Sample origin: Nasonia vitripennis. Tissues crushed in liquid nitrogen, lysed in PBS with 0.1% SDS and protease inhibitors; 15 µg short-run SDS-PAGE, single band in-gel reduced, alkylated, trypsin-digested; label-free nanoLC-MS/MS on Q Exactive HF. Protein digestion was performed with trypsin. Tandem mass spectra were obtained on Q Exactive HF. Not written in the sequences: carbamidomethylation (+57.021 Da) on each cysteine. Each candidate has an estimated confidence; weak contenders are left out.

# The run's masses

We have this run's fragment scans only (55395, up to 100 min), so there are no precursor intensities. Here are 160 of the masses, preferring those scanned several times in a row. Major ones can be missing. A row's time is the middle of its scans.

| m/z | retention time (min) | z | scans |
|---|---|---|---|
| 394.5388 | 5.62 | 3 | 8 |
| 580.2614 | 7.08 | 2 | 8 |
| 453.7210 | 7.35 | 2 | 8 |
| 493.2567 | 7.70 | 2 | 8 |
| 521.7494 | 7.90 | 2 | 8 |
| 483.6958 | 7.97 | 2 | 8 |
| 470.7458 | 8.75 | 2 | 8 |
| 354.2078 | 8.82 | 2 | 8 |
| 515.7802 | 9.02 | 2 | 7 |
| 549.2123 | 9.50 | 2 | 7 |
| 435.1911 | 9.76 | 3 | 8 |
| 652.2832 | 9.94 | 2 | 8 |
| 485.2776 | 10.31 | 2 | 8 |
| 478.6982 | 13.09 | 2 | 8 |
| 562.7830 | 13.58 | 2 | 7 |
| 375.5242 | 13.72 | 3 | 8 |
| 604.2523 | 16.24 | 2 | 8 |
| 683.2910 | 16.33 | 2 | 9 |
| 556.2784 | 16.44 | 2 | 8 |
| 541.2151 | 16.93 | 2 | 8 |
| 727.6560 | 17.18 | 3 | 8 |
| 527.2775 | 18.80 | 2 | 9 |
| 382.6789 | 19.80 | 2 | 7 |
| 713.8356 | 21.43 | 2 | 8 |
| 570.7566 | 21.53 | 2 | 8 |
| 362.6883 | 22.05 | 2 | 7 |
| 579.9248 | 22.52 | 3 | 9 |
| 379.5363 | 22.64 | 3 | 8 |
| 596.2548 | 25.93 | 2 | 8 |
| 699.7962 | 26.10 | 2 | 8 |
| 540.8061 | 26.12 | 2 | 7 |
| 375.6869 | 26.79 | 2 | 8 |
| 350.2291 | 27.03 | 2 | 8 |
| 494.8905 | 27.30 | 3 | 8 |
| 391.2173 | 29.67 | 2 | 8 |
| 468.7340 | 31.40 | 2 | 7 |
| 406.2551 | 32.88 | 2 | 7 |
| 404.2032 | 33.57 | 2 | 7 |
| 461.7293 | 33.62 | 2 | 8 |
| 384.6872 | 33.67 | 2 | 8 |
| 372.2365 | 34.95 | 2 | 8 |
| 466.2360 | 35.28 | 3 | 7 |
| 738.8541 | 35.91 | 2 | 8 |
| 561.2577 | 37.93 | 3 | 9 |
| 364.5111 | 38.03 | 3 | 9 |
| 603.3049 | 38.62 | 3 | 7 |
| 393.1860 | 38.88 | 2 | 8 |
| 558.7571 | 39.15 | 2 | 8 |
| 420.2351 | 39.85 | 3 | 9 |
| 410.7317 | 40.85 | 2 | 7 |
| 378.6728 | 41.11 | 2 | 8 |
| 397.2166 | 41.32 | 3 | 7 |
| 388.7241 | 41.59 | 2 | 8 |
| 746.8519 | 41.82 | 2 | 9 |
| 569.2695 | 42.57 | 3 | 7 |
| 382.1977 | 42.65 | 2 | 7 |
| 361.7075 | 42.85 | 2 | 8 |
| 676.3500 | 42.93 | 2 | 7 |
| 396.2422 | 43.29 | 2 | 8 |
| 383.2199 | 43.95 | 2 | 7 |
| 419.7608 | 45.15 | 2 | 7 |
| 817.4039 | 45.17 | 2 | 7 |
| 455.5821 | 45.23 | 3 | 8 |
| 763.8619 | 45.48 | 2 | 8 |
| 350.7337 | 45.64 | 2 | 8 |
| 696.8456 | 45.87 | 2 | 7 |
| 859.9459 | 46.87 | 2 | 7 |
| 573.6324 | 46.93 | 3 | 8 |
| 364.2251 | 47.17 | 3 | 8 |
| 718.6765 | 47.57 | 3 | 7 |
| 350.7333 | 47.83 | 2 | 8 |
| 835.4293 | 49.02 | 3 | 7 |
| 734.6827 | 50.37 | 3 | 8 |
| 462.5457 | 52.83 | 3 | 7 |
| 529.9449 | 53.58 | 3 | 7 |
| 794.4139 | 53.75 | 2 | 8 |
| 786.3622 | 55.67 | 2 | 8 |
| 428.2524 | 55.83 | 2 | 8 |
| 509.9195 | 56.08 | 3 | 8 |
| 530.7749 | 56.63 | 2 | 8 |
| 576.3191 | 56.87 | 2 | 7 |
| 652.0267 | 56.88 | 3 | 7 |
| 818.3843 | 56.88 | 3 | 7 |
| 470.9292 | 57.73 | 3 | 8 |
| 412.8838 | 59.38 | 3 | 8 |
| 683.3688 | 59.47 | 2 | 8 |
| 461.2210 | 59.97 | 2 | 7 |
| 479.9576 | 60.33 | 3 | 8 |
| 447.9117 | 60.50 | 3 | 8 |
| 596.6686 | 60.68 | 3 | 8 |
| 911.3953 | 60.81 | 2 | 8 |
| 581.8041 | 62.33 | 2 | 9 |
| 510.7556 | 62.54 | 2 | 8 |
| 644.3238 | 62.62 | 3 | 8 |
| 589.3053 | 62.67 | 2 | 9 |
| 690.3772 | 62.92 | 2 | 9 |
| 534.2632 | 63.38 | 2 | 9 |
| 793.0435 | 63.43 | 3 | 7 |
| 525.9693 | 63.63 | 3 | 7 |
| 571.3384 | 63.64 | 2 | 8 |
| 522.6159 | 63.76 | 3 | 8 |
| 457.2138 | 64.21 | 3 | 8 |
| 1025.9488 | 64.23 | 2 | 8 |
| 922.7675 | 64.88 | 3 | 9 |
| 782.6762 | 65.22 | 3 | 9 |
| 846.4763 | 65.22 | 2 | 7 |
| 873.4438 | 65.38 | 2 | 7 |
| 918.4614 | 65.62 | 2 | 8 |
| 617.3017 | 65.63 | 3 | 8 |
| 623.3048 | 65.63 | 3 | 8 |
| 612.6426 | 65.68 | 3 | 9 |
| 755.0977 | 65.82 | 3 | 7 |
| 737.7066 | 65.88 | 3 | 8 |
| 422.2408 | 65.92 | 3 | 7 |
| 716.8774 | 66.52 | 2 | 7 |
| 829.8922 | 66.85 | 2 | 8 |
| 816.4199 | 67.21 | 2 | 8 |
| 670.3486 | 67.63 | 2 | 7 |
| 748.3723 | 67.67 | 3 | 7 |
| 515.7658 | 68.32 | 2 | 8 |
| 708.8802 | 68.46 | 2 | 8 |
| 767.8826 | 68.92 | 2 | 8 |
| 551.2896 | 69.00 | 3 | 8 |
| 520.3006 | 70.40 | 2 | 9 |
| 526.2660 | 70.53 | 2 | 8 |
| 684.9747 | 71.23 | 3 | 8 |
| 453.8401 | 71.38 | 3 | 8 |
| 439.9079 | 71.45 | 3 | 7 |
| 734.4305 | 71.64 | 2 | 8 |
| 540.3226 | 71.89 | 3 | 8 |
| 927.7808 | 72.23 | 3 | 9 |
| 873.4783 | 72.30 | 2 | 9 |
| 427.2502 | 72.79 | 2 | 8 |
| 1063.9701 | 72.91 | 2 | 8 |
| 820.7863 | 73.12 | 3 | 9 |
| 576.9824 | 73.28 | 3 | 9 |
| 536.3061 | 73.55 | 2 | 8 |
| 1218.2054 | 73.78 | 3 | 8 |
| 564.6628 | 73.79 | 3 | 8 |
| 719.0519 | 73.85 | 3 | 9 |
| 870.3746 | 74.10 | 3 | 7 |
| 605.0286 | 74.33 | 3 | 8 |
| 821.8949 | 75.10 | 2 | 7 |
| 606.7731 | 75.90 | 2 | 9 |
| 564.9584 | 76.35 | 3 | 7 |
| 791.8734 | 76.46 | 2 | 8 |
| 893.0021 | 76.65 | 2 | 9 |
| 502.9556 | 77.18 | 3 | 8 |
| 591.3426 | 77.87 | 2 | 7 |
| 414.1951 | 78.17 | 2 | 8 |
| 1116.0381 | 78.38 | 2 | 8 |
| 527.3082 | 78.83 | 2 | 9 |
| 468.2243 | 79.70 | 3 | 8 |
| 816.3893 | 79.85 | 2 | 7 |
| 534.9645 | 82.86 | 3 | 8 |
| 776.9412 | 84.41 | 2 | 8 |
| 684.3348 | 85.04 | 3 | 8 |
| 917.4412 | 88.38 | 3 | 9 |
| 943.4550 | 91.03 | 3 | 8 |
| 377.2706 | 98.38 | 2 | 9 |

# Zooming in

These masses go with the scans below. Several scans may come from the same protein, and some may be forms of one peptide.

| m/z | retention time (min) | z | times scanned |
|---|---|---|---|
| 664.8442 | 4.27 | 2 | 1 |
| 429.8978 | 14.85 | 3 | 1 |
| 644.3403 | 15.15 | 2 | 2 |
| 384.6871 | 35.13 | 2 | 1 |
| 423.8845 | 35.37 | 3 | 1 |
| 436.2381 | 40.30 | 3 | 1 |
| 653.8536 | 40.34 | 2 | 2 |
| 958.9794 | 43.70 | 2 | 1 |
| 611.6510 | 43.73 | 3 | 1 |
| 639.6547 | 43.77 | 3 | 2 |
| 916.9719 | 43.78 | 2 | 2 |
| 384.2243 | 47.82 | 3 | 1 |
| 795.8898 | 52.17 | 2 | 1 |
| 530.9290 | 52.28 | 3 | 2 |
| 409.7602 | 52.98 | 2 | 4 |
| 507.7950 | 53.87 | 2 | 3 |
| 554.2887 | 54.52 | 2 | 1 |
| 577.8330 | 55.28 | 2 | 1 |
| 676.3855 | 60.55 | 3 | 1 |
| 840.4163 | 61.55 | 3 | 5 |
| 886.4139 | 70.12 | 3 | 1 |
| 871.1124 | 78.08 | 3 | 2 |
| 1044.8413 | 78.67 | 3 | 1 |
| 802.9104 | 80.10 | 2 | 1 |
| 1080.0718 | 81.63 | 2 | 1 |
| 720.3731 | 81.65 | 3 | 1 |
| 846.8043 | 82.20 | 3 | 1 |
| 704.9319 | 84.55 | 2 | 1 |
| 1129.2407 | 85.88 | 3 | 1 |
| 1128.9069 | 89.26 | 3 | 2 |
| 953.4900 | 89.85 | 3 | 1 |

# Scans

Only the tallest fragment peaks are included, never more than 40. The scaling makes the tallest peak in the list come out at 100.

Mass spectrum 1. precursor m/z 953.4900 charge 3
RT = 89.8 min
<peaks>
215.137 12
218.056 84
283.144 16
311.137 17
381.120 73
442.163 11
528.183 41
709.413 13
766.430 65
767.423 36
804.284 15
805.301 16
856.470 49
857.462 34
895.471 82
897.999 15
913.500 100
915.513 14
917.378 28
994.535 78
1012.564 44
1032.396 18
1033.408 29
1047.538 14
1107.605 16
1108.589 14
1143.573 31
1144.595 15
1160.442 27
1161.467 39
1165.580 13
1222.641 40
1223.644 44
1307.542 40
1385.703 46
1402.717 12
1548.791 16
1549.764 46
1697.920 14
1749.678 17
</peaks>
What each peak is: no assignments
Plausible peptides: no peptide assigned

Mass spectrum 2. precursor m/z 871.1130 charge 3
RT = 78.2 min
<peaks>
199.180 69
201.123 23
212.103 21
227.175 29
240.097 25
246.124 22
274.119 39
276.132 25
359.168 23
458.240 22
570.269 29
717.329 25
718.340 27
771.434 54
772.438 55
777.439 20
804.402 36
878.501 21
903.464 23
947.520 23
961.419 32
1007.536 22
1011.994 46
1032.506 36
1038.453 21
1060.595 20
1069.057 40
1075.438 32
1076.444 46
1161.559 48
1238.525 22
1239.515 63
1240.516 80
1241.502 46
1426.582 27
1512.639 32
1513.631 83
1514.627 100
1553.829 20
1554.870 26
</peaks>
What each peak is: y18^2 1011.994 | b2 276.132 | b3-H2O 359.168 | b4-H2O 458.240
Plausible peptides:
* FQTVIPNIYAIGDCIHGPM[+15.9949]LAHK	low
Source protein: Dihydrolipoyl dehydrogenase (A0A7M7G3F1), if the peptide is right

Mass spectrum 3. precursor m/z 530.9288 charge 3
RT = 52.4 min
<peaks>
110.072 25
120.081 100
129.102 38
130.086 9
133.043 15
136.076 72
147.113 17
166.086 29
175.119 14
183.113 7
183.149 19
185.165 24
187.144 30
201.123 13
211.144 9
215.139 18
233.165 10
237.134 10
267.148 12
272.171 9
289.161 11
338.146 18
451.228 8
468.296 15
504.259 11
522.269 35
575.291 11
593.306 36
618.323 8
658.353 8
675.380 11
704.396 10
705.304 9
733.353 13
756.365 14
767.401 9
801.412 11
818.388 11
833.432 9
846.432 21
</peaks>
What each peak is: y1 166.086 | y6 675.380 | b3 338.146 | b4 451.228 | b5 522.269 | b6 593.306 | b7 756.365 | y6-NH3 658.353 | y7-NH3 818.388 | b5-H2O 504.259 | b6-H2O 575.291 | int. PI-CO 183.149 | int. PI 211.144 | imm H 110.072 | imm F 120.081 | imm C(cam) 133.043 | imm Y 136.076
Plausible peptides:
* EAHLAAYCGKPINF	high
Source protein: Dihydrolipoyl dehydrogenase (A0A7M7G3F1)

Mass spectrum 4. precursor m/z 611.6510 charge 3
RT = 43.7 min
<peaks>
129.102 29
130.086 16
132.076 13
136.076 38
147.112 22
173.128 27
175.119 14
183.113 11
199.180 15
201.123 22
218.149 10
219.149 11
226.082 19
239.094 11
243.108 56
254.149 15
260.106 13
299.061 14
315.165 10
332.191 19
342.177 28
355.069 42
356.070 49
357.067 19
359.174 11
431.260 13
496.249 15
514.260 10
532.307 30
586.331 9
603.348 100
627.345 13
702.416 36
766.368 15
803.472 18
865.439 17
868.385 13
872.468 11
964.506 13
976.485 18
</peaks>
What each peak is: y1 147.112 | y2 218.149 | y3 332.191 | y4 431.260 | y5 532.307 | y6 603.348 | y7 702.416 | b2 243.108 | b3 342.177 | b5 514.260 | b6 627.345 | y1-H2O 129.102 | y1-NH3 130.086 | y2-NH3 201.123 | y3-NH3 315.165 | b2-NH3 226.082 | b5-H2O 496.249
Plausible peptides:
* NQVTALGSDGSTVATVNAK	high
Source protein: Dihydrolipoyl dehydrogenase (A0A7M7G3F1)
Likely interfering peptide: VCVVAGYGDVGK (2+), giving b2 260.106 | b3 359.174 | y8 766.368 | y9 865.439 | y10 964.506

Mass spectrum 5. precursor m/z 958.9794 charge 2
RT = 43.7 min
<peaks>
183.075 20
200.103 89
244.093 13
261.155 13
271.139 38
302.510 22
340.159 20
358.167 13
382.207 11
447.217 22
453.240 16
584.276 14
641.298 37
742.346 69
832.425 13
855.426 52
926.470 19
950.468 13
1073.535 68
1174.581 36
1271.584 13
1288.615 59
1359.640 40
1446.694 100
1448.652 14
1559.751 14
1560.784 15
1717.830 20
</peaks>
What each peak is: y2 261.155 | y4 447.217 | y5 584.276 | y6 641.298 | y7 742.346 | y8 855.426 | y9 926.470 | y10 1073.535 | y11 1174.581 | y12 1288.615 | y13 1359.640 | y14 1446.694 | y15 1559.751 | y17 1717.830 | b2 200.103 | b3 271.139 | b4 358.167 | y12-NH3 1271.584 | b2-NH3 183.075 | b4-H2O 340.159 | b5-H2O 453.240 | precursor-NH3^2 950.468 | int. EN 244.093
Plausible peptides:
* AQASLSANTFAITGHGENK	high
Source protein: Transcription factor BTF3 (100114193, A0A7M7GC88)

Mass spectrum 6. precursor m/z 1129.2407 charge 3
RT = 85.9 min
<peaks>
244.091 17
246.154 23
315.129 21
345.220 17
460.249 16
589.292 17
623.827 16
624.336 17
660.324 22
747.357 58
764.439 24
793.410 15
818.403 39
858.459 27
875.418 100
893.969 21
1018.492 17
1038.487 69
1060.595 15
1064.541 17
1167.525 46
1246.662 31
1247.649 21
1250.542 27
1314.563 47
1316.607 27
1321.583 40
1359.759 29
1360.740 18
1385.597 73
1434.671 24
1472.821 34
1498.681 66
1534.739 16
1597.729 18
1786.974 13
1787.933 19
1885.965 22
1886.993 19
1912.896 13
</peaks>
What each peak is: y2 246.154 | y3 345.220 | y4 460.249 | y5 589.292 | y6 660.324 | y7 747.357 | y8 818.403 | y9 875.418 | y10 1038.487 | y11 1167.525 | y12 1314.563 | y13 1385.597 | y14 1498.681 | y15 1597.729 | b7 764.439 | b11 1060.595 | b13 1246.662 | b13^2 623.827 | b14 1359.759 | b15 1472.821 | b17^2 858.459 | b18 1786.974 | b18^2 893.969 | y14-CH4SO 1434.671 | int. NE 244.091 | int. NEA 315.129
Plausible peptides:
* ILGVHMIGPAAGELINEAVLAM[+15.9949]EYGASAEDVAR picked at isotope +2	high
Source protein: Dihydrolipoyl dehydrogenase (A0A7M7G3F1)

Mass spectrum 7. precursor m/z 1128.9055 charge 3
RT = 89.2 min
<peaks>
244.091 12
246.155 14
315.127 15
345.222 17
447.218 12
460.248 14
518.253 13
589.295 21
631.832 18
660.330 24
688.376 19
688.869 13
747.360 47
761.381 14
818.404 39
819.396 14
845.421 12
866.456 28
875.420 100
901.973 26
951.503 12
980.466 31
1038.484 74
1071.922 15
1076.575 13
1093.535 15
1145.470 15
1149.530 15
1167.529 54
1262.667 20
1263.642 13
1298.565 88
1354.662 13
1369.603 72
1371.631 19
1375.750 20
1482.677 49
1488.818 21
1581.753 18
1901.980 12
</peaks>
What each peak is: y2 246.155 | y3 345.222 | y4 460.248 | y5 589.295 | y6 660.330 | y7 747.360 | y8 818.404 | y9 875.420 | y10 1038.484 | y11 1167.529 | y12 1298.565 | y13 1369.603 | y14 1482.677 | y15 1581.753 | b11 1076.575 | b13 1262.667 | b13^2 631.832 | b14 1375.750 | b14^2 688.376 | b15 1488.818 | b17^2 866.456 | b18^2 901.973 | b19 1901.980 | b19^2 951.503 | y11-H2O 1149.530 | int. NE 244.091 | int. NEA 315.127
Plausible peptides:
* ILGVHM[+15.9949]IGPAAGELINEAVLAMEYGASAEDVAR picked at isotope +1	high
Source protein: Dihydrolipoyl dehydrogenase (A0A7M7G3F1)

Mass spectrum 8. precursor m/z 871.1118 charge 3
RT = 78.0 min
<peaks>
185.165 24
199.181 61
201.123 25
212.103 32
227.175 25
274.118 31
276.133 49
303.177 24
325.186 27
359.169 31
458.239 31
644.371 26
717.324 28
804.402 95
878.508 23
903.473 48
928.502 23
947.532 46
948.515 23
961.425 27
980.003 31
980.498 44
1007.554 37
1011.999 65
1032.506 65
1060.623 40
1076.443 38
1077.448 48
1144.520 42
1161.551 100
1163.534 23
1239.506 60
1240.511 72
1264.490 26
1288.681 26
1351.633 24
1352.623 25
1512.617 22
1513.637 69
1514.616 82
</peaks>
What each peak is: y12 1351.633 | y18^2 1011.999 | b2 276.133 | y18-CH4SO^2 980.003 | b3-H2O 359.169 | b4-H2O 458.239 | y18-CH4SO^2 iso1 980.498
Plausible peptides:
* FQTVIPNIYAIGDCIHGPM[+15.9949]LAHK	low
Source protein: Dihydrolipoyl dehydrogenase (A0A7M7G3F1), if the peptide is right

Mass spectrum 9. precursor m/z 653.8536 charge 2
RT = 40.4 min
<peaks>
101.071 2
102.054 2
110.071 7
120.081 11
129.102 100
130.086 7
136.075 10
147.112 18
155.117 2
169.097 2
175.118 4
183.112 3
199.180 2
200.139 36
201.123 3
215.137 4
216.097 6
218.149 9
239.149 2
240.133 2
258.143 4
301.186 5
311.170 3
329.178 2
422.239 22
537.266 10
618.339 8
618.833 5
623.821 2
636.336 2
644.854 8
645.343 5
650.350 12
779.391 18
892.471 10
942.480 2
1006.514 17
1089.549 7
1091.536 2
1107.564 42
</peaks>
What each peak is: y1 147.112 | y2 218.149 | y4 422.239 | y5 537.266 | y6 650.350 | y7 779.391 | y8 892.471 | y9 1006.514 | y10 1107.564 | y11^2 618.339 | b2 200.139 | b3 301.186 | b6^2 329.178 | b9 942.480 | b10 1089.549 | y1-H2O 129.102 | y1-NH3 130.086 | y2-NH3 201.123 | b2-NH3 183.112 | precursor-H2O^2 644.854 | precursor-NH3^2 645.343 | int. TN 216.097 | imm E 102.054 | imm F 120.081
Plausible peptides:
* AKTNLEIDGFAK	high
Source protein: Dihydrolipoyl dehydrogenase (A0A7M7G3F1)

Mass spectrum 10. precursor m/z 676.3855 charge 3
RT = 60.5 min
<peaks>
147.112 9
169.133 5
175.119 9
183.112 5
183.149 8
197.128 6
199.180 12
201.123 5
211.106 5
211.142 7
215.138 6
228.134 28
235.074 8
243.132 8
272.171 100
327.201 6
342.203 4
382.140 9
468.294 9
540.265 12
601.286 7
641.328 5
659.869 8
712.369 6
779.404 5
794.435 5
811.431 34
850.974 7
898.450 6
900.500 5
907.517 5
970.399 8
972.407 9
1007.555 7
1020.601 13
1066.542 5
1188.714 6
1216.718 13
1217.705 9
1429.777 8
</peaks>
What each peak is: y1 175.119 | y2 272.171 | y5 601.286 | y7 811.431 | y9 1007.555 | y11 1217.705 | y15^2 850.974 | y16^2 900.500 | b2 228.134 | b3 327.201 | b8 907.517 | b9 1020.601 | b11 1216.718 | b2-NH3 211.106 | a11 1188.714 | int. PV-CO 169.133 | int. PI-CO 183.149 | int. PV 197.128 | int. PI 211.142 | int. PIVDD 540.265
Plausible peptides:
* LNVAQQRPIPVPIVDDPR	high
Source protein: Tudor domain-containing protein 7 (A0A7M7R0W4)

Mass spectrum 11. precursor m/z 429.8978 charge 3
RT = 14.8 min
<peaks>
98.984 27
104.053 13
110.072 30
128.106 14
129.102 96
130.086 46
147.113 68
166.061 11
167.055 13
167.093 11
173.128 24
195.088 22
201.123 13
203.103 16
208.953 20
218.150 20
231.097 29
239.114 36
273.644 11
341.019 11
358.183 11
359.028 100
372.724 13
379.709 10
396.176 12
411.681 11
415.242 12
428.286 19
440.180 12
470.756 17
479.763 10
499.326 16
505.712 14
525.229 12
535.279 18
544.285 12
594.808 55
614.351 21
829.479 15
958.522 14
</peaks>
What each peak is: y1 147.113 | y2 218.150 | y4 428.286 | y5 499.326 | y6 614.351 | y8 829.479 | y8^2 415.242 | y9 958.522 | y9^2 479.763 | y10^2 544.285 | y11^2 594.808 | b2 201.123 | y1-H2O 129.102 | y1-NH3 130.086 | y9-H2O^2 470.756 | y10-H2O^2 535.279 | a2 173.128 | int. TE-CO 203.103 | int. TE 231.097
Plausible peptides:
* VTEESKDAPLAK	high
Source protein: Transcription factor BTF3 (100114193, A0A7M7GC88)

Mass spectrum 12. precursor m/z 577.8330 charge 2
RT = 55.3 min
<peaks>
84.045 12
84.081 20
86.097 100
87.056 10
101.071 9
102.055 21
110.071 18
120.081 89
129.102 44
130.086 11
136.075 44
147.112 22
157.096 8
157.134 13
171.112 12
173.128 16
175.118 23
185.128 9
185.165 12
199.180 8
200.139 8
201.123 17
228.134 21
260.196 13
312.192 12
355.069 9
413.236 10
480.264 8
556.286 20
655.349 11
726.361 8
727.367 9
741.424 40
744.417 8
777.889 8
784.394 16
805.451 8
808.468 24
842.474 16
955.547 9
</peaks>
What each peak is: y1 175.118 | y6 741.424 | y7 842.474 | y8 955.547 | b3 312.192 | b4 413.236 | a2 171.112 | imm E-H2O 84.045 | imm L/I 86.097 | imm N 87.056 | imm E 102.055
Plausible peptides:
* TPLTPLEINR picked at isotope +1	medium
Source protein: Tudor domain-containing protein 7 (A0A7M7R0W4), if the peptide is right

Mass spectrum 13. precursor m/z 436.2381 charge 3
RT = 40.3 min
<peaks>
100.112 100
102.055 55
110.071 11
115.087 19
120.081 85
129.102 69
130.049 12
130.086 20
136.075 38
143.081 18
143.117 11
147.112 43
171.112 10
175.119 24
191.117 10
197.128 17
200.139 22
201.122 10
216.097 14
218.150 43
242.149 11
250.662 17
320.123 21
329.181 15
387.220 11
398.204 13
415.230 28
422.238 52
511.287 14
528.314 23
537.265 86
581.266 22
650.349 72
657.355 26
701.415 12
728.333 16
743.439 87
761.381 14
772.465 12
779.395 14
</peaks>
The same neutral mass as scan 9, at another charge and at about the same time. Recurring here: that scan's b2, b6^2, y1, y2, y4, y5, y6 and y7.
What each peak is: y1 147.112 | y2 218.150 | y4 422.238 | y5 537.265 | y6 650.349 | y7 779.395 | b2 200.139 | b4 415.230 | b5 528.314 | b6 657.355 | b6^2 329.181 | y1-H2O 129.102 | y1-NH3 130.086 | y2-NH3 201.122 | y7-H2O 761.381 | b4-NH3 398.204 | b5-NH3 511.287 | int. TN 216.097 | int. DGF 320.123 | imm E 102.055 | imm F 120.081
Plausible peptides:
* AKTNLEIDGFAK	high
Source protein: Dihydrolipoyl dehydrogenase (A0A7M7G3F1)

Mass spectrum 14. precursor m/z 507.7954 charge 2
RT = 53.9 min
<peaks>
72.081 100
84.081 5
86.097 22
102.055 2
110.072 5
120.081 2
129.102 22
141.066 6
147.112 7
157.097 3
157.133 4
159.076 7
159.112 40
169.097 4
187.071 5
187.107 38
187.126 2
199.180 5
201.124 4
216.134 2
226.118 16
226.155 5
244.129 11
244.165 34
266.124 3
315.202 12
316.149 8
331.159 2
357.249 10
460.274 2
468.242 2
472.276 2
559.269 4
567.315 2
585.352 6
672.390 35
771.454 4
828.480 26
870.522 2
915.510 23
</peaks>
What each peak is: y1 147.112 | y2 244.165 | y3 357.249 | y4 472.276 | y6 672.390 | y7 771.454 | y8 828.480 | y9 915.510 | b2 187.107 | b3 244.129 | y1-H2O 129.102 | y2-H2O 226.155 | b2-H2O 169.097 | b3-H2O 226.118 | a2 159.112 | a3 216.134 | int. GV 157.097 | int. SL 201.124 | int. SLD 316.149 | int. SGVS 331.159 | imm V 72.081 | imm K-NH3 84.081 | imm L/I 86.097
Plausible peptides:
* VSGVSLDLPK	high
Source protein: Dihydrolipoyl dehydrogenase (A0A7M7G3F1)

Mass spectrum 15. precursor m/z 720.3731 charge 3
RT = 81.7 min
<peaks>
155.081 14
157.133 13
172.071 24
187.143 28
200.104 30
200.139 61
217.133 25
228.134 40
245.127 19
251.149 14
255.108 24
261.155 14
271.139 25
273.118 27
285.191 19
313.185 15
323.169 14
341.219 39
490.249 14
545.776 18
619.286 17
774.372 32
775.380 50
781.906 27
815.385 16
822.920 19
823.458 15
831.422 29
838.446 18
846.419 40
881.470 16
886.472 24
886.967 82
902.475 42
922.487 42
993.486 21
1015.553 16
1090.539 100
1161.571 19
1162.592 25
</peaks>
What each peak is: y4 490.249 | y5 619.286 | y7 775.380 | y8 846.419 | y9 993.486 | y10 1090.539 | y10^2 545.776 | y11 1161.571 | b2 228.134 | b3 341.219 | b9-H2O 881.470 | a2 200.139
Plausible peptides:
* NILIATGSEVAPFAGVEVDEK	fairly high
Source protein: Dihydrolipoyl dehydrogenase (A0A7M7G3F1)

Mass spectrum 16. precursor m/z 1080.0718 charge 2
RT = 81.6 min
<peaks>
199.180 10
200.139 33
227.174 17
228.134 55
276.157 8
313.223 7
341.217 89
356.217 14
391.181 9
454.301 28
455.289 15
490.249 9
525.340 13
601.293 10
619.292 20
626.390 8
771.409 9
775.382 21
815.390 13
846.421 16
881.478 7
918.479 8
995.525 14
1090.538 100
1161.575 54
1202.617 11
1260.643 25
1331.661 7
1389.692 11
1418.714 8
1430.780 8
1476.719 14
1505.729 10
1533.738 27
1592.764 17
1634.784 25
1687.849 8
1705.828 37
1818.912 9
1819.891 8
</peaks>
The same neutral mass as scan 15, in a different charge state and at about the same time. Shared peaks include that scan's b2, b3, y4, y5, y7, y8, y10 and y11.
What each peak is: y2 276.157 | y3 391.181 | y4 490.249 | y5 619.292 | y7 775.382 | y8 846.421 | y10 1090.538 | y11 1161.575 | y12 1260.643 | y13 1389.692 | y14 1476.719 | y15 1533.738 | y16 1634.784 | y17 1705.828 | y18 1818.912 | b2 228.134 | b3 341.217 | b4 454.301 | b5 525.340 | b6 626.390 | b9-H2O 881.478 | a2 200.139 | a3 313.223 | int. IL-CO 199.180 | int. IL 227.174 | int. PFAGVE 601.293
Plausible peptides:
* NILIATGSEVAPFAGVEVDEK	fairly high
Source protein: Dihydrolipoyl dehydrogenase (A0A7M7G3F1)

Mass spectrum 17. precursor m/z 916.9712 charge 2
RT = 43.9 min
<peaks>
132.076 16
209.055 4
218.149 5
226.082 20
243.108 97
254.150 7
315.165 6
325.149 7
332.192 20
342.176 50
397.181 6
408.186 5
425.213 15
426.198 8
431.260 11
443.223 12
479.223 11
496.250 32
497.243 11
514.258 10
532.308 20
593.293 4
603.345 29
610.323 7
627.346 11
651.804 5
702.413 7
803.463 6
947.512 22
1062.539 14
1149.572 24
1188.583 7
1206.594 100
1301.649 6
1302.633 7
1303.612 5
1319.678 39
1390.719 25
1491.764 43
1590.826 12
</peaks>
Same neutral mass as scan 4, in a different charge state and at about the same time. The peaks in common include scan 4's b5, b6, y2, y3, y4, y5, y6 and y7.
What each peak is: y2 218.149 | y3 332.192 | y4 431.260 | y5 532.308 | y6 603.345 | y7 702.413 | y8 803.463 | y10 947.512 | y11 1062.539 | y12 1149.572 | y13 1206.594 | y14 1319.678 | y15 1390.719 | y16 1491.764 | y17 1590.826 | b2 243.108 | b3 342.176 | b4 443.223 | b5 514.258 | b6 627.346 | y3-NH3 315.165 | y13-H2O 1188.583 | b2-NH3 226.082 | b3-NH3 325.149 | b4-H2O 425.213 | b4-NH3 426.198 | b5-H2O 496.250 | b6-NH3 610.323
Plausible peptides:
* NQVTALGSDGSTVATVNAK	high
Source protein: Dihydrolipoyl dehydrogenase (A0A7M7G3F1)

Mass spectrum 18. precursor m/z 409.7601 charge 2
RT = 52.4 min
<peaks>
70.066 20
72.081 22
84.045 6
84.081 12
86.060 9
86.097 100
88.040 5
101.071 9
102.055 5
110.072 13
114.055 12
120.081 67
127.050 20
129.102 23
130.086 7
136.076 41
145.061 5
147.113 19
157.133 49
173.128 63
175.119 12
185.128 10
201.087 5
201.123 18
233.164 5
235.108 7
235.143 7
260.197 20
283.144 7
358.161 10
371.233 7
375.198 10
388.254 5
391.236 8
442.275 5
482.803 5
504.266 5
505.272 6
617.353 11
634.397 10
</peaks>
What each peak is: y1 147.113 | y2 260.197 | y3 388.254 | y5 634.397 | b2 185.128 | y1-H2O 129.102 | y1-NH3 130.086 | a2 157.133 | imm V 72.081 | imm Q-NH3 84.045 | imm K-NH3 84.081 | imm L/I 86.097 | imm Q 101.071 | imm F 120.081
Plausible peptides:
* AIFVQLK	fairly high
Source protein: Tudor domain-containing protein 7 (A0A7M7R0W4)

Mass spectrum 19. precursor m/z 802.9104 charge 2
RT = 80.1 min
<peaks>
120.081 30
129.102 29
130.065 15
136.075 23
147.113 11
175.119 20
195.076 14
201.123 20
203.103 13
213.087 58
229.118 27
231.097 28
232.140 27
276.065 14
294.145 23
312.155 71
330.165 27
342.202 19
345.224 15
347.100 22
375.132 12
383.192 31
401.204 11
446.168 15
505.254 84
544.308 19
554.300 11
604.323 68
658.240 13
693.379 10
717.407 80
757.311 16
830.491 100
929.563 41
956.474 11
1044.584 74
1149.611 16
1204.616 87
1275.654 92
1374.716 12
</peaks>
What each peak is: y1 175.119 | y2 232.140 | y3 345.224 | y4 505.254 | y5 604.323 | y6 717.407 | y7 830.491 | y8 929.563 | y9 1044.584 | y10 1204.616 | y11 1275.654 | y12 1374.716 | b2 231.097 | b3 330.165 | b4 401.204 | b2-H2O 213.087 | b3-H2O 312.155 | b4-H2O 383.192 | b7-H2O 757.311 | a2 203.103 | int. TV 201.123 | int. CD 276.065 | int. ACD 347.100 | int. CDV 375.132 | int. VACD 446.168
Plausible peptides:
* ETVACDVLLVCIGR	high
Source protein: Dihydrolipoyl dehydrogenase (A0A7M7G3F1)

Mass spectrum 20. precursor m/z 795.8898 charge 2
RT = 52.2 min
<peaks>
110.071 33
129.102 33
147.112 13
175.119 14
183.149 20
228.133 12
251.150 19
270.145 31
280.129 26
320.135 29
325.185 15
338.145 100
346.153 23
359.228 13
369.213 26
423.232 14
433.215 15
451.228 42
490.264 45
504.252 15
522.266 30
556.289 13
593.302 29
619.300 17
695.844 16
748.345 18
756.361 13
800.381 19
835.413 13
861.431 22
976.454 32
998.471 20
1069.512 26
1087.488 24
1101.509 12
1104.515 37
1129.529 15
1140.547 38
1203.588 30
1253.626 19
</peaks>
The same neutral mass as scan 3, in a different charge state and at about the same time. Recurring here: that scan's b3, b4, b5, b6 and b7.
What each peak is: y2 280.129 | y4 490.264 | y7 835.413 | y8 998.471 | y9 1069.512 | y10 1140.547 | y11 1253.626 | y12^2 695.844 | b3 338.145 | b4 451.228 | b5 522.266 | b6 593.302 | b7 756.361 | b10 1101.509 | b3-H2O 320.135 | b4-H2O 433.215 | b5-H2O 504.252 | a4 423.232 | int. IN 228.133 | int. HL 251.150 | int. PIN 325.185 | int. CGK 346.153 | imm H 110.071
Plausible peptides:
* EAHLAAYCGKPINF	high
Source protein: Dihydrolipoyl dehydrogenase (A0A7M7G3F1)
Likely interfering peptide: LSSVVQDLETQNEK (2+), giving y1 147.112 | y5 619.300 | y6 748.345 | y7 861.431 | y8 976.454 | y9 1104.515 | y10 1203.588

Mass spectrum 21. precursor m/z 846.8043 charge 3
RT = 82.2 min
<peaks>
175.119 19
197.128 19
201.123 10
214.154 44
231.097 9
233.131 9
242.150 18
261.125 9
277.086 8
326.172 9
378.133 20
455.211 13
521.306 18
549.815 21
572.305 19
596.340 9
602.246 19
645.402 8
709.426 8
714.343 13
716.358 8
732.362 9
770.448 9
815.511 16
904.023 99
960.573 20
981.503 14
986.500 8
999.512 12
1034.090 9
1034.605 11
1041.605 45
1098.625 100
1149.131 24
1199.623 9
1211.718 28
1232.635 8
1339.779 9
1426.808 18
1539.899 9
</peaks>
What each peak is: y1 175.119 | y5 645.402 | y7 815.511 | y9 1041.605 | y9^2 521.306 | y10 1098.625 | y10^2 549.815 | y11 1211.718 | y12 1339.779 | y13 1426.808 | y14 1539.899 | y14^2 770.448 | y17^2 904.023 | y18^2 960.573 | y19^2 1034.090 | y21^2 1149.131 | b2 242.150 | b6 732.362 | b9 999.512 | b11 1199.623 | b3-NH3 326.172 | b4-NH3 455.211 | b5-NH3 602.246 | b6-H2O 714.343 | b9-H2O 981.503 | a2 214.154 | int. LS 201.123 | int. TE 231.097 | int. M[+15.9949]L-CO 233.131 | int. M[+15.9949]L 261.125 | int. EM[+15.9949] 277.086 | int. TEM[+15.9949] 378.133 | int. PGILSQ 596.340
Plausible peptides:
* QITEM[+15.9949]LPGILSQLGPEGLTQLKR	high
Source protein: Transcription factor BTF3 (100114193, A0A7M7GC88)

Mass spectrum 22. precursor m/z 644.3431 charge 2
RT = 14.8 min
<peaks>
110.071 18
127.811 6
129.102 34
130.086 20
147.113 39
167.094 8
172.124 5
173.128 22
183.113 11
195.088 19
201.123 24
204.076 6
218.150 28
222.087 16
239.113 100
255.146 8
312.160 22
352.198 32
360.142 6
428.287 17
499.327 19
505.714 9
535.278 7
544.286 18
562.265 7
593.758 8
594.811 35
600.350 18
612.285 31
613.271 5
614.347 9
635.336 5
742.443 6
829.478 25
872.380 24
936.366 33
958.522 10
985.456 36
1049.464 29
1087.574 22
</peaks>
The same neutral mass as scan 11, in a different charge state and at about the same time. Recurring here: scan 11's y2, y4, y5, y6, y8, y9, y10^2 and y11^2.
What each peak is: y1 147.113 | y2 218.150 | y4 428.287 | y5 499.327 | y6 614.347 | y7 742.443 | y8 829.478 | y9 958.522 | y10 1087.574 | y10^2 544.286 | y11^2 594.811 | b2 201.123 | y1-H2O 129.102 | y1-NH3 130.086 | y10-H2O^2 535.278 | b2-H2O 183.113 | b3-H2O 312.160 | a2 173.128 | precursor-H2O^2 635.336 | int. TEE 360.142
Plausible peptides:
* VTEESKDAPLAK	high
Source protein: Transcription factor BTF3 (100114193, A0A7M7GC88)

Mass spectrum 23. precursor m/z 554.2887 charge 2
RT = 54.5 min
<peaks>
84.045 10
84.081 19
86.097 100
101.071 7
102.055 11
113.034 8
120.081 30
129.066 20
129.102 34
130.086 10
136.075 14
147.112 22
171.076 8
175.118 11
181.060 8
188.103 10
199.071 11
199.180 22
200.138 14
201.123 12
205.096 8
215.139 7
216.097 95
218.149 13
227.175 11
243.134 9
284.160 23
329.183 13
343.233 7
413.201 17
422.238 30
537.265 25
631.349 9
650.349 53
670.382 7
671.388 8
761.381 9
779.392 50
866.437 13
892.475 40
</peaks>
Relative to scan 13, the neutral mass is about 199.13 Da lighter. Shared peaks include scan 13's y1, y2, y4, y5, y6 and y7. Moved by the same mass: scan 13's b4 to 216.097 (b2 here), b5 to 329.183 (b3 here).
What each peak is: y1 147.112 | y2 218.149 | y4 422.238 | y5 537.265 | y6 650.349 | y7 779.392 | y8 892.475 | b2 216.097 | b3 329.183 | y1-H2O 129.102 | y1-NH3 130.086 | y2-H2O 200.138 | y2-NH3 201.123 | y7-H2O 761.381 | b2-NH3 199.071 | a2 188.103 | int. GF 205.096 | int. LE-CO 215.139 | int. LE 243.134 | imm E-H2O 84.045 | imm K-NH3 84.081 | imm L/I 86.097 | imm E 102.055 | imm F 120.081
Plausible peptides:
* TNLEIDGFAK	high
Source protein: Dihydrolipoyl dehydrogenase (A0A7M7G3F1)

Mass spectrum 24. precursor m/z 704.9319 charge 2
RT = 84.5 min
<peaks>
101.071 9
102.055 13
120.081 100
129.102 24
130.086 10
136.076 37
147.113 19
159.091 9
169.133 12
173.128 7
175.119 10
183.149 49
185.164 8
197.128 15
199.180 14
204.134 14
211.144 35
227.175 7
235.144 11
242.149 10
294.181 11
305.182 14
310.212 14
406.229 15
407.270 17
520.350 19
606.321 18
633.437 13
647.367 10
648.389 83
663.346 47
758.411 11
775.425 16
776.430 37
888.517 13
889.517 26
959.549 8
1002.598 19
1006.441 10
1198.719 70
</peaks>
What each peak is: y1 147.113 | y2 204.134 | y3 305.182 | y6 606.321 | y7 663.346 | y8 776.430 | y9 889.517 | y10 1002.598 | y12 1198.719 | y13^2 648.389 | b2 211.144 | b5 520.350 | b6 633.437 | y1-H2O 129.102 | y1-NH3 130.086 | a2 183.149 | int. PV-CO 169.133 | int. PV 197.128 | int. LI-CO 199.180 | int. LI 227.175 | int. PPV 294.181 | int. PVL 310.212 | imm F 120.081
Plausible peptides:
* LPPVLILGPFGTGK	high
Source protein: RNA helicase (100680149, A0A7M7GCF6)
Likely interfering peptide: VTTM[+15.9949]DAELEFAIQQITTGK (3+), giving y4 406.229 | y7 775.425 | y8 888.517 | y9 959.549 | b9 1006.441

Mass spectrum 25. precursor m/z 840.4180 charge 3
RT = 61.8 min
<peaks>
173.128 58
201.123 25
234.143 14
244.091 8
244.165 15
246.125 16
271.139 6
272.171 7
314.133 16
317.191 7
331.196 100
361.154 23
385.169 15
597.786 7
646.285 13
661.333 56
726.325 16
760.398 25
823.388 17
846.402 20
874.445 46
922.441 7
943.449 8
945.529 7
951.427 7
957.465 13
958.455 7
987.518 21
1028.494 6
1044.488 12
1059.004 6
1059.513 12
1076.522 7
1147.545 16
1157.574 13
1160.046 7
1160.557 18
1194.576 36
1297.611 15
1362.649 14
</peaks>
What each peak is: y2 234.143 | y3 331.196 | y6 661.333 | y7 760.398 | y8 874.445 | y9 987.518 | y10 1147.545 | y13 1362.649 | y21^2 1160.046 | b2 201.123 | b3 361.154 | b7 846.402 | b8 943.449 | b9 1044.488 | b10 1157.574 | b15^2 823.388 | b18^2 958.455 | a2 173.128 | int. NVG 271.139 | int. DPT 314.133 | y21^2 iso1 1160.557
Plausible peptides:
* TVCIEKDPTLGGTCLNVGCIPSK	high
Source protein: Dihydrolipoyl dehydrogenase (A0A7M7G3F1)

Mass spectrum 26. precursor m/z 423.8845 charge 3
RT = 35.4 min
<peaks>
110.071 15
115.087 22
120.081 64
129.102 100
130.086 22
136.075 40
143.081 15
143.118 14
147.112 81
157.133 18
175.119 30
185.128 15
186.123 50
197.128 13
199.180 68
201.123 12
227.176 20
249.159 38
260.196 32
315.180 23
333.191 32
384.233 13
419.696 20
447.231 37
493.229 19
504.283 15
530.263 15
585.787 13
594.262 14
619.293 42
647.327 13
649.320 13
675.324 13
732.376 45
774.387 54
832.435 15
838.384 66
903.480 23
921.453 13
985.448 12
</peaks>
What each peak is: y1 175.119 | y4 447.231 | y5 594.262 | y7 838.384 | y7^2 419.696 | y8 985.448 | y8^2 493.229 | y10^2 585.787 | y5-CH4SO 530.263 | y7-CH4SO 774.387 | y8-CH4SO 921.453 | a2 129.102 | int. GKF 333.191 | imm F 120.081
Plausible peptides:
* VGKFPFM[+15.9949]ANSR	high
Source protein: Dihydrolipoyl dehydrogenase (A0A7M7G3F1)

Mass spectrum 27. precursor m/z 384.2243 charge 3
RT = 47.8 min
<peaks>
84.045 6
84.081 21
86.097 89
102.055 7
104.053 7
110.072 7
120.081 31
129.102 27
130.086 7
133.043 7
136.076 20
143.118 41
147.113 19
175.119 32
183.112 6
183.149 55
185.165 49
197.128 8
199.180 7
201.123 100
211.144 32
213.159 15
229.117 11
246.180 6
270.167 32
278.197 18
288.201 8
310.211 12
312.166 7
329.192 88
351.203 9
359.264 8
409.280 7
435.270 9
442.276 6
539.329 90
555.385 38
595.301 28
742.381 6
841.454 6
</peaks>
What each peak is: y1 175.119 | y5 742.381 | y6 841.454 | y8^3 351.203 | b2 197.128 | b3 310.211 | b4 409.280 | imm E-H2O 84.045 | imm K-NH3 84.081 | imm L/I 86.097 | imm E 102.055 | imm F 120.081 | imm Y 136.076
Plausible peptides:
* VPIVEFYKR	fairly high
Source protein: Tudor domain-containing protein 7 (A0A7M7R0W4)

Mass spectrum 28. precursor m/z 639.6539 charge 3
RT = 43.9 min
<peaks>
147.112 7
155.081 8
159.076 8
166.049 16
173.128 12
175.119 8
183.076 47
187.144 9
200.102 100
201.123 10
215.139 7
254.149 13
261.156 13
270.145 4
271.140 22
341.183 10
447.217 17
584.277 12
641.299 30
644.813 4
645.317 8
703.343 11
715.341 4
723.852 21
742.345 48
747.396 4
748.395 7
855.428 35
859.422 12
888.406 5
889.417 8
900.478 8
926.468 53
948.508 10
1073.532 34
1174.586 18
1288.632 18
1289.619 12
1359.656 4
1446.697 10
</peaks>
Same neutral mass as scan 5, in a different charge state and at about the same time. Recurring here: scan 5's y7, y8, y9, y10, y11, y12, y13 and y14.
What each peak is: y1 147.112 | y2 261.156 | y4 447.217 | y5 584.277 | y6 641.299 | y7 742.345 | y8 855.428 | y9 926.468 | y10 1073.532 | y11 1174.586 | y12 1288.632 | y12^2 644.813 | y13 1359.656 | y14 1446.697 | y14^2 723.852 | y17^2 859.422 | b2 200.102 | b3 271.140 | y14-NH3^2 715.341 | b2-NH3 183.076 | int. AS 159.076 | int. SL-CO 173.128 | int. IT-CO 187.144 | int. SL 201.123 | int. IT 215.139
Plausible peptides:
* AQASLSANTFAITGHGENK	high
Source protein: Transcription factor BTF3 (100114193, A0A7M7GC88)

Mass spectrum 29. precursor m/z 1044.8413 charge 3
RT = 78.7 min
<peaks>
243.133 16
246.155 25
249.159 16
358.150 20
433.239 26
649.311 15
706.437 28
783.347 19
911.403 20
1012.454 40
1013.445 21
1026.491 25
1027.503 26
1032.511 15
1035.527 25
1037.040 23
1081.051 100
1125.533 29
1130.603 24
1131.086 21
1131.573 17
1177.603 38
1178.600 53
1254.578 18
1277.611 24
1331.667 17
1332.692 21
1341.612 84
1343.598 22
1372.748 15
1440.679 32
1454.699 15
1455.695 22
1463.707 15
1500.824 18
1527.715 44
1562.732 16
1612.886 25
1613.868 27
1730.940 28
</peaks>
What each peak is: y18^2 1032.511 | y19^2 1081.051 | y20^2 1130.603
Plausible peptides:
* AALEEDDEVPDLVENFDEASKEEVALKK	low
Source protein: Transcription factor BTF3 (100114193, A0A7M7GC88), if the peptide is right

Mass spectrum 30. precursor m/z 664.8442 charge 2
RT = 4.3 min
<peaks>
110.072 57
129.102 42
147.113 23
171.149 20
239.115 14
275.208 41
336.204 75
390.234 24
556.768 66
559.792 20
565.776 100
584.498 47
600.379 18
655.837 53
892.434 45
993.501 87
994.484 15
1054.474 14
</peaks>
What each peak is: y1 147.113 | y2 275.208 | y3 390.234 | y8 892.434 | y9 993.501 | y10^2 565.776 | b3 336.204 | b10 1054.474 | y1-H2O 129.102 | y10-H2O^2 556.768 | a2 171.149 | precursor-H2O^2 655.837 | int. HT 239.115 | imm H 110.072
Plausible peptides:
* VVHTTNATDDKK	high
Source protein: Transcription factor BTF3 (100114193, A0A7M7GC88)

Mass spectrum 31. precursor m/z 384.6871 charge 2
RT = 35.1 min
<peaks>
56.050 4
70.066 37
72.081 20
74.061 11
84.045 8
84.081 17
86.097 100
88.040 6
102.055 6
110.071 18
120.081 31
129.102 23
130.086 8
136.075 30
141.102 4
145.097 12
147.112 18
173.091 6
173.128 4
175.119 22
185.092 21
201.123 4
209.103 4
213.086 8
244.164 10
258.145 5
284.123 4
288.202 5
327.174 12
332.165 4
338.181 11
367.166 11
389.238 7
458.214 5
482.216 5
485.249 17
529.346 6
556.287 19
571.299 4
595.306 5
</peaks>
What each peak is: no assignments
Plausible peptides: unassigned

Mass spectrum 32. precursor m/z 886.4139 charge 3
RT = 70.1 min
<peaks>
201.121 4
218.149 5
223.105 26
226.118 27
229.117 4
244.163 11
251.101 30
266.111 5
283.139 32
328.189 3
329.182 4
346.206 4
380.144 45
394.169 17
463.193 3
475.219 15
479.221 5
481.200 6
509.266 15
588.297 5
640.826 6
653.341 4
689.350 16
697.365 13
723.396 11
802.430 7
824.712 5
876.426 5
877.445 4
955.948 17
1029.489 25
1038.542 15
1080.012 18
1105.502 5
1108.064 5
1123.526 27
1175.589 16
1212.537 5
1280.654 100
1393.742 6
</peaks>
What each peak is: y2 218.149 | y3 346.206 | y4 509.266 | y6 723.396 | y9 1038.542 | y10 1175.589 | y10^2 588.297 | y17^2 955.948 | y18^2 1029.489 | y19^2 1080.012 | y20^2 1123.526 | y2-NH3 201.121 | y3-NH3 329.182 | b3-H2O 266.111 | b4-H2O 394.169 | b5-H2O 481.200 | int. GPQ 283.139
Plausible peptides:
* EGPQSTFCNSGGFIHDTVTLYQAK	fairly high
Source protein: Protein cereblon (A0A7M7G4N7)

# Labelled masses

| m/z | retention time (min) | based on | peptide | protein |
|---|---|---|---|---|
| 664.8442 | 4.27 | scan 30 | VVHTTNATDDKK | Transcription factor BTF3 (A0A7M7GC88) |
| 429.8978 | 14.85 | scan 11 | VTEESKDAPLAK | Transcription factor BTF3 (A0A7M7GC88) |
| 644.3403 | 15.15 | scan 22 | VTEESKDAPLAK | Transcription factor BTF3 (A0A7M7GC88) |
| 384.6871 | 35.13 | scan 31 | not assigned | - |
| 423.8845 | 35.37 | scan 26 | VGKFPFM[+15.9949]ANSR | Dihydrolipoyl dehydrogenase (A0A7M7G3F1) |
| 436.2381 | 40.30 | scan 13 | AKTNLEIDGFAK | Dihydrolipoyl dehydrogenase (A0A7M7G3F1) |
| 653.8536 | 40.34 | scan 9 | AKTNLEIDGFAK | Dihydrolipoyl dehydrogenase (A0A7M7G3F1) |
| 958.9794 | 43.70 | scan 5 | AQASLSANTFAITGHGENK | Transcription factor BTF3 (A0A7M7GC88) |
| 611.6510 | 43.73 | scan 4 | NQVTALGSDGSTVATVNAK | Dihydrolipoyl dehydrogenase (A0A7M7G3F1) |
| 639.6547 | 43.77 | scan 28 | AQASLSANTFAITGHGENK | Transcription factor BTF3 (A0A7M7GC88) |
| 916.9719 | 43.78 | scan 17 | NQVTALGSDGSTVATVNAK | Dihydrolipoyl dehydrogenase (A0A7M7G3F1) |
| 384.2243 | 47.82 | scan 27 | VPIVEFYKR | Tudor domain-containing protein 7 (A0A7M7R0W4) |
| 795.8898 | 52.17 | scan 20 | EAHLAAYCGKPINF | Dihydrolipoyl dehydrogenase (A0A7M7G3F1) |
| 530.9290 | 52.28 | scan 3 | EAHLAAYCGKPINF | Dihydrolipoyl dehydrogenase (A0A7M7G3F1) |
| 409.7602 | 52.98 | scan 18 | AIFVQLK | Tudor domain-containing protein 7 (A0A7M7R0W4) |
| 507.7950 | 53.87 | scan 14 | VSGVSLDLPK | Dihydrolipoyl dehydrogenase (A0A7M7G3F1) |
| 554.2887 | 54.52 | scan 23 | TNLEIDGFAK | Dihydrolipoyl dehydrogenase (A0A7M7G3F1) |
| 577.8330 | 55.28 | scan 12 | TPLTPLEINR picked at isotope +1 (uncertain) | Tudor domain-containing protein 7 (A0A7M7R0W4), if the peptide is right |
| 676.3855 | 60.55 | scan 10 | LNVAQQRPIPVPIVDDPR | Tudor domain-containing protein 7 (A0A7M7R0W4) |
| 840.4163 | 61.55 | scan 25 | TVCIEKDPTLGGTCLNVGCIPSK | Dihydrolipoyl dehydrogenase (A0A7M7G3F1) |
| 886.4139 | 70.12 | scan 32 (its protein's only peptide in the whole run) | EGPQSTFCNSGGFIHDTVTLYQAK | Protein cereblon (A0A7M7G4N7) (rests on one peptide) |
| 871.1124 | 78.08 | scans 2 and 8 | FQTVIPNIYAIGDCIHGPM[+15.9949]LAHK (uncertain) | Dihydrolipoyl dehydrogenase (A0A7M7G3F1), if the peptide is right |
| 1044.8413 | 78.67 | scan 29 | AALEEDDEVPDLVENFDEASKEEVALKK (uncertain) | Transcription factor BTF3 (A0A7M7GC88), if the peptide is right |
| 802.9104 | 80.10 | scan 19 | ETVACDVLLVCIGR | Dihydrolipoyl dehydrogenase (A0A7M7G3F1) |
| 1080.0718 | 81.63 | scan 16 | NILIATGSEVAPFAGVEVDEK | Dihydrolipoyl dehydrogenase (A0A7M7G3F1) |
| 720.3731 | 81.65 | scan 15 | NILIATGSEVAPFAGVEVDEK | Dihydrolipoyl dehydrogenase (A0A7M7G3F1) |
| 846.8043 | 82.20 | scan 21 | QITEM[+15.9949]LPGILSQLGPEGLTQLKR | Transcription factor BTF3 (A0A7M7GC88) |
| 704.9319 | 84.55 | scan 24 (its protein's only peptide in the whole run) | LPPVLILGPFGTGK | RNA helicase (A0A7M7GCF6) (rests on one peptide) |
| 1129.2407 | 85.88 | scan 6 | ILGVHMIGPAAGELINEAVLAM[+15.9949]EYGASAEDVAR picked at isotope +2 | Dihydrolipoyl dehydrogenase (A0A7M7G3F1) |
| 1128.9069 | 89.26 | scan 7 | ILGVHM[+15.9949]IGPAAGELINEAVLAMEYGASAEDVAR picked at isotope +1 | Dihydrolipoyl dehydrogenase (A0A7M7G3F1) |
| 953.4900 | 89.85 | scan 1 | not assigned | - |

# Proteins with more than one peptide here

- Scans 3, 4, 6, 7, 9, 13, 14, 15, 16, 17, 19, 20, 23, 25 and 26: 10 peptides of Dihydrolipoyl dehydrogenase (A0A7M7G3F1). These scans cover residues 65-87, 111-120, 158-197, 301-314, 417-439, 449-481 and 495-508 of its 508 residues. Scans 2 and 8 may belong here too.
- Scans 5, 11, 21, 22, 28 and 30: 4 peptides of Transcription factor BTF3 (100114193, A0A7M7GC88). These scans cover residues 27-38, 74-115 and 172-183 of its 186 residues. Scan 29 may belong here too.
- Scans 10, 18 and 27: 3 peptides of Tudor domain-containing protein 7 (A0A7M7R0W4). These scans cover residues 251-268, 646-652 and 791-799 of its 1054 residues. Scan 12 may belong here too.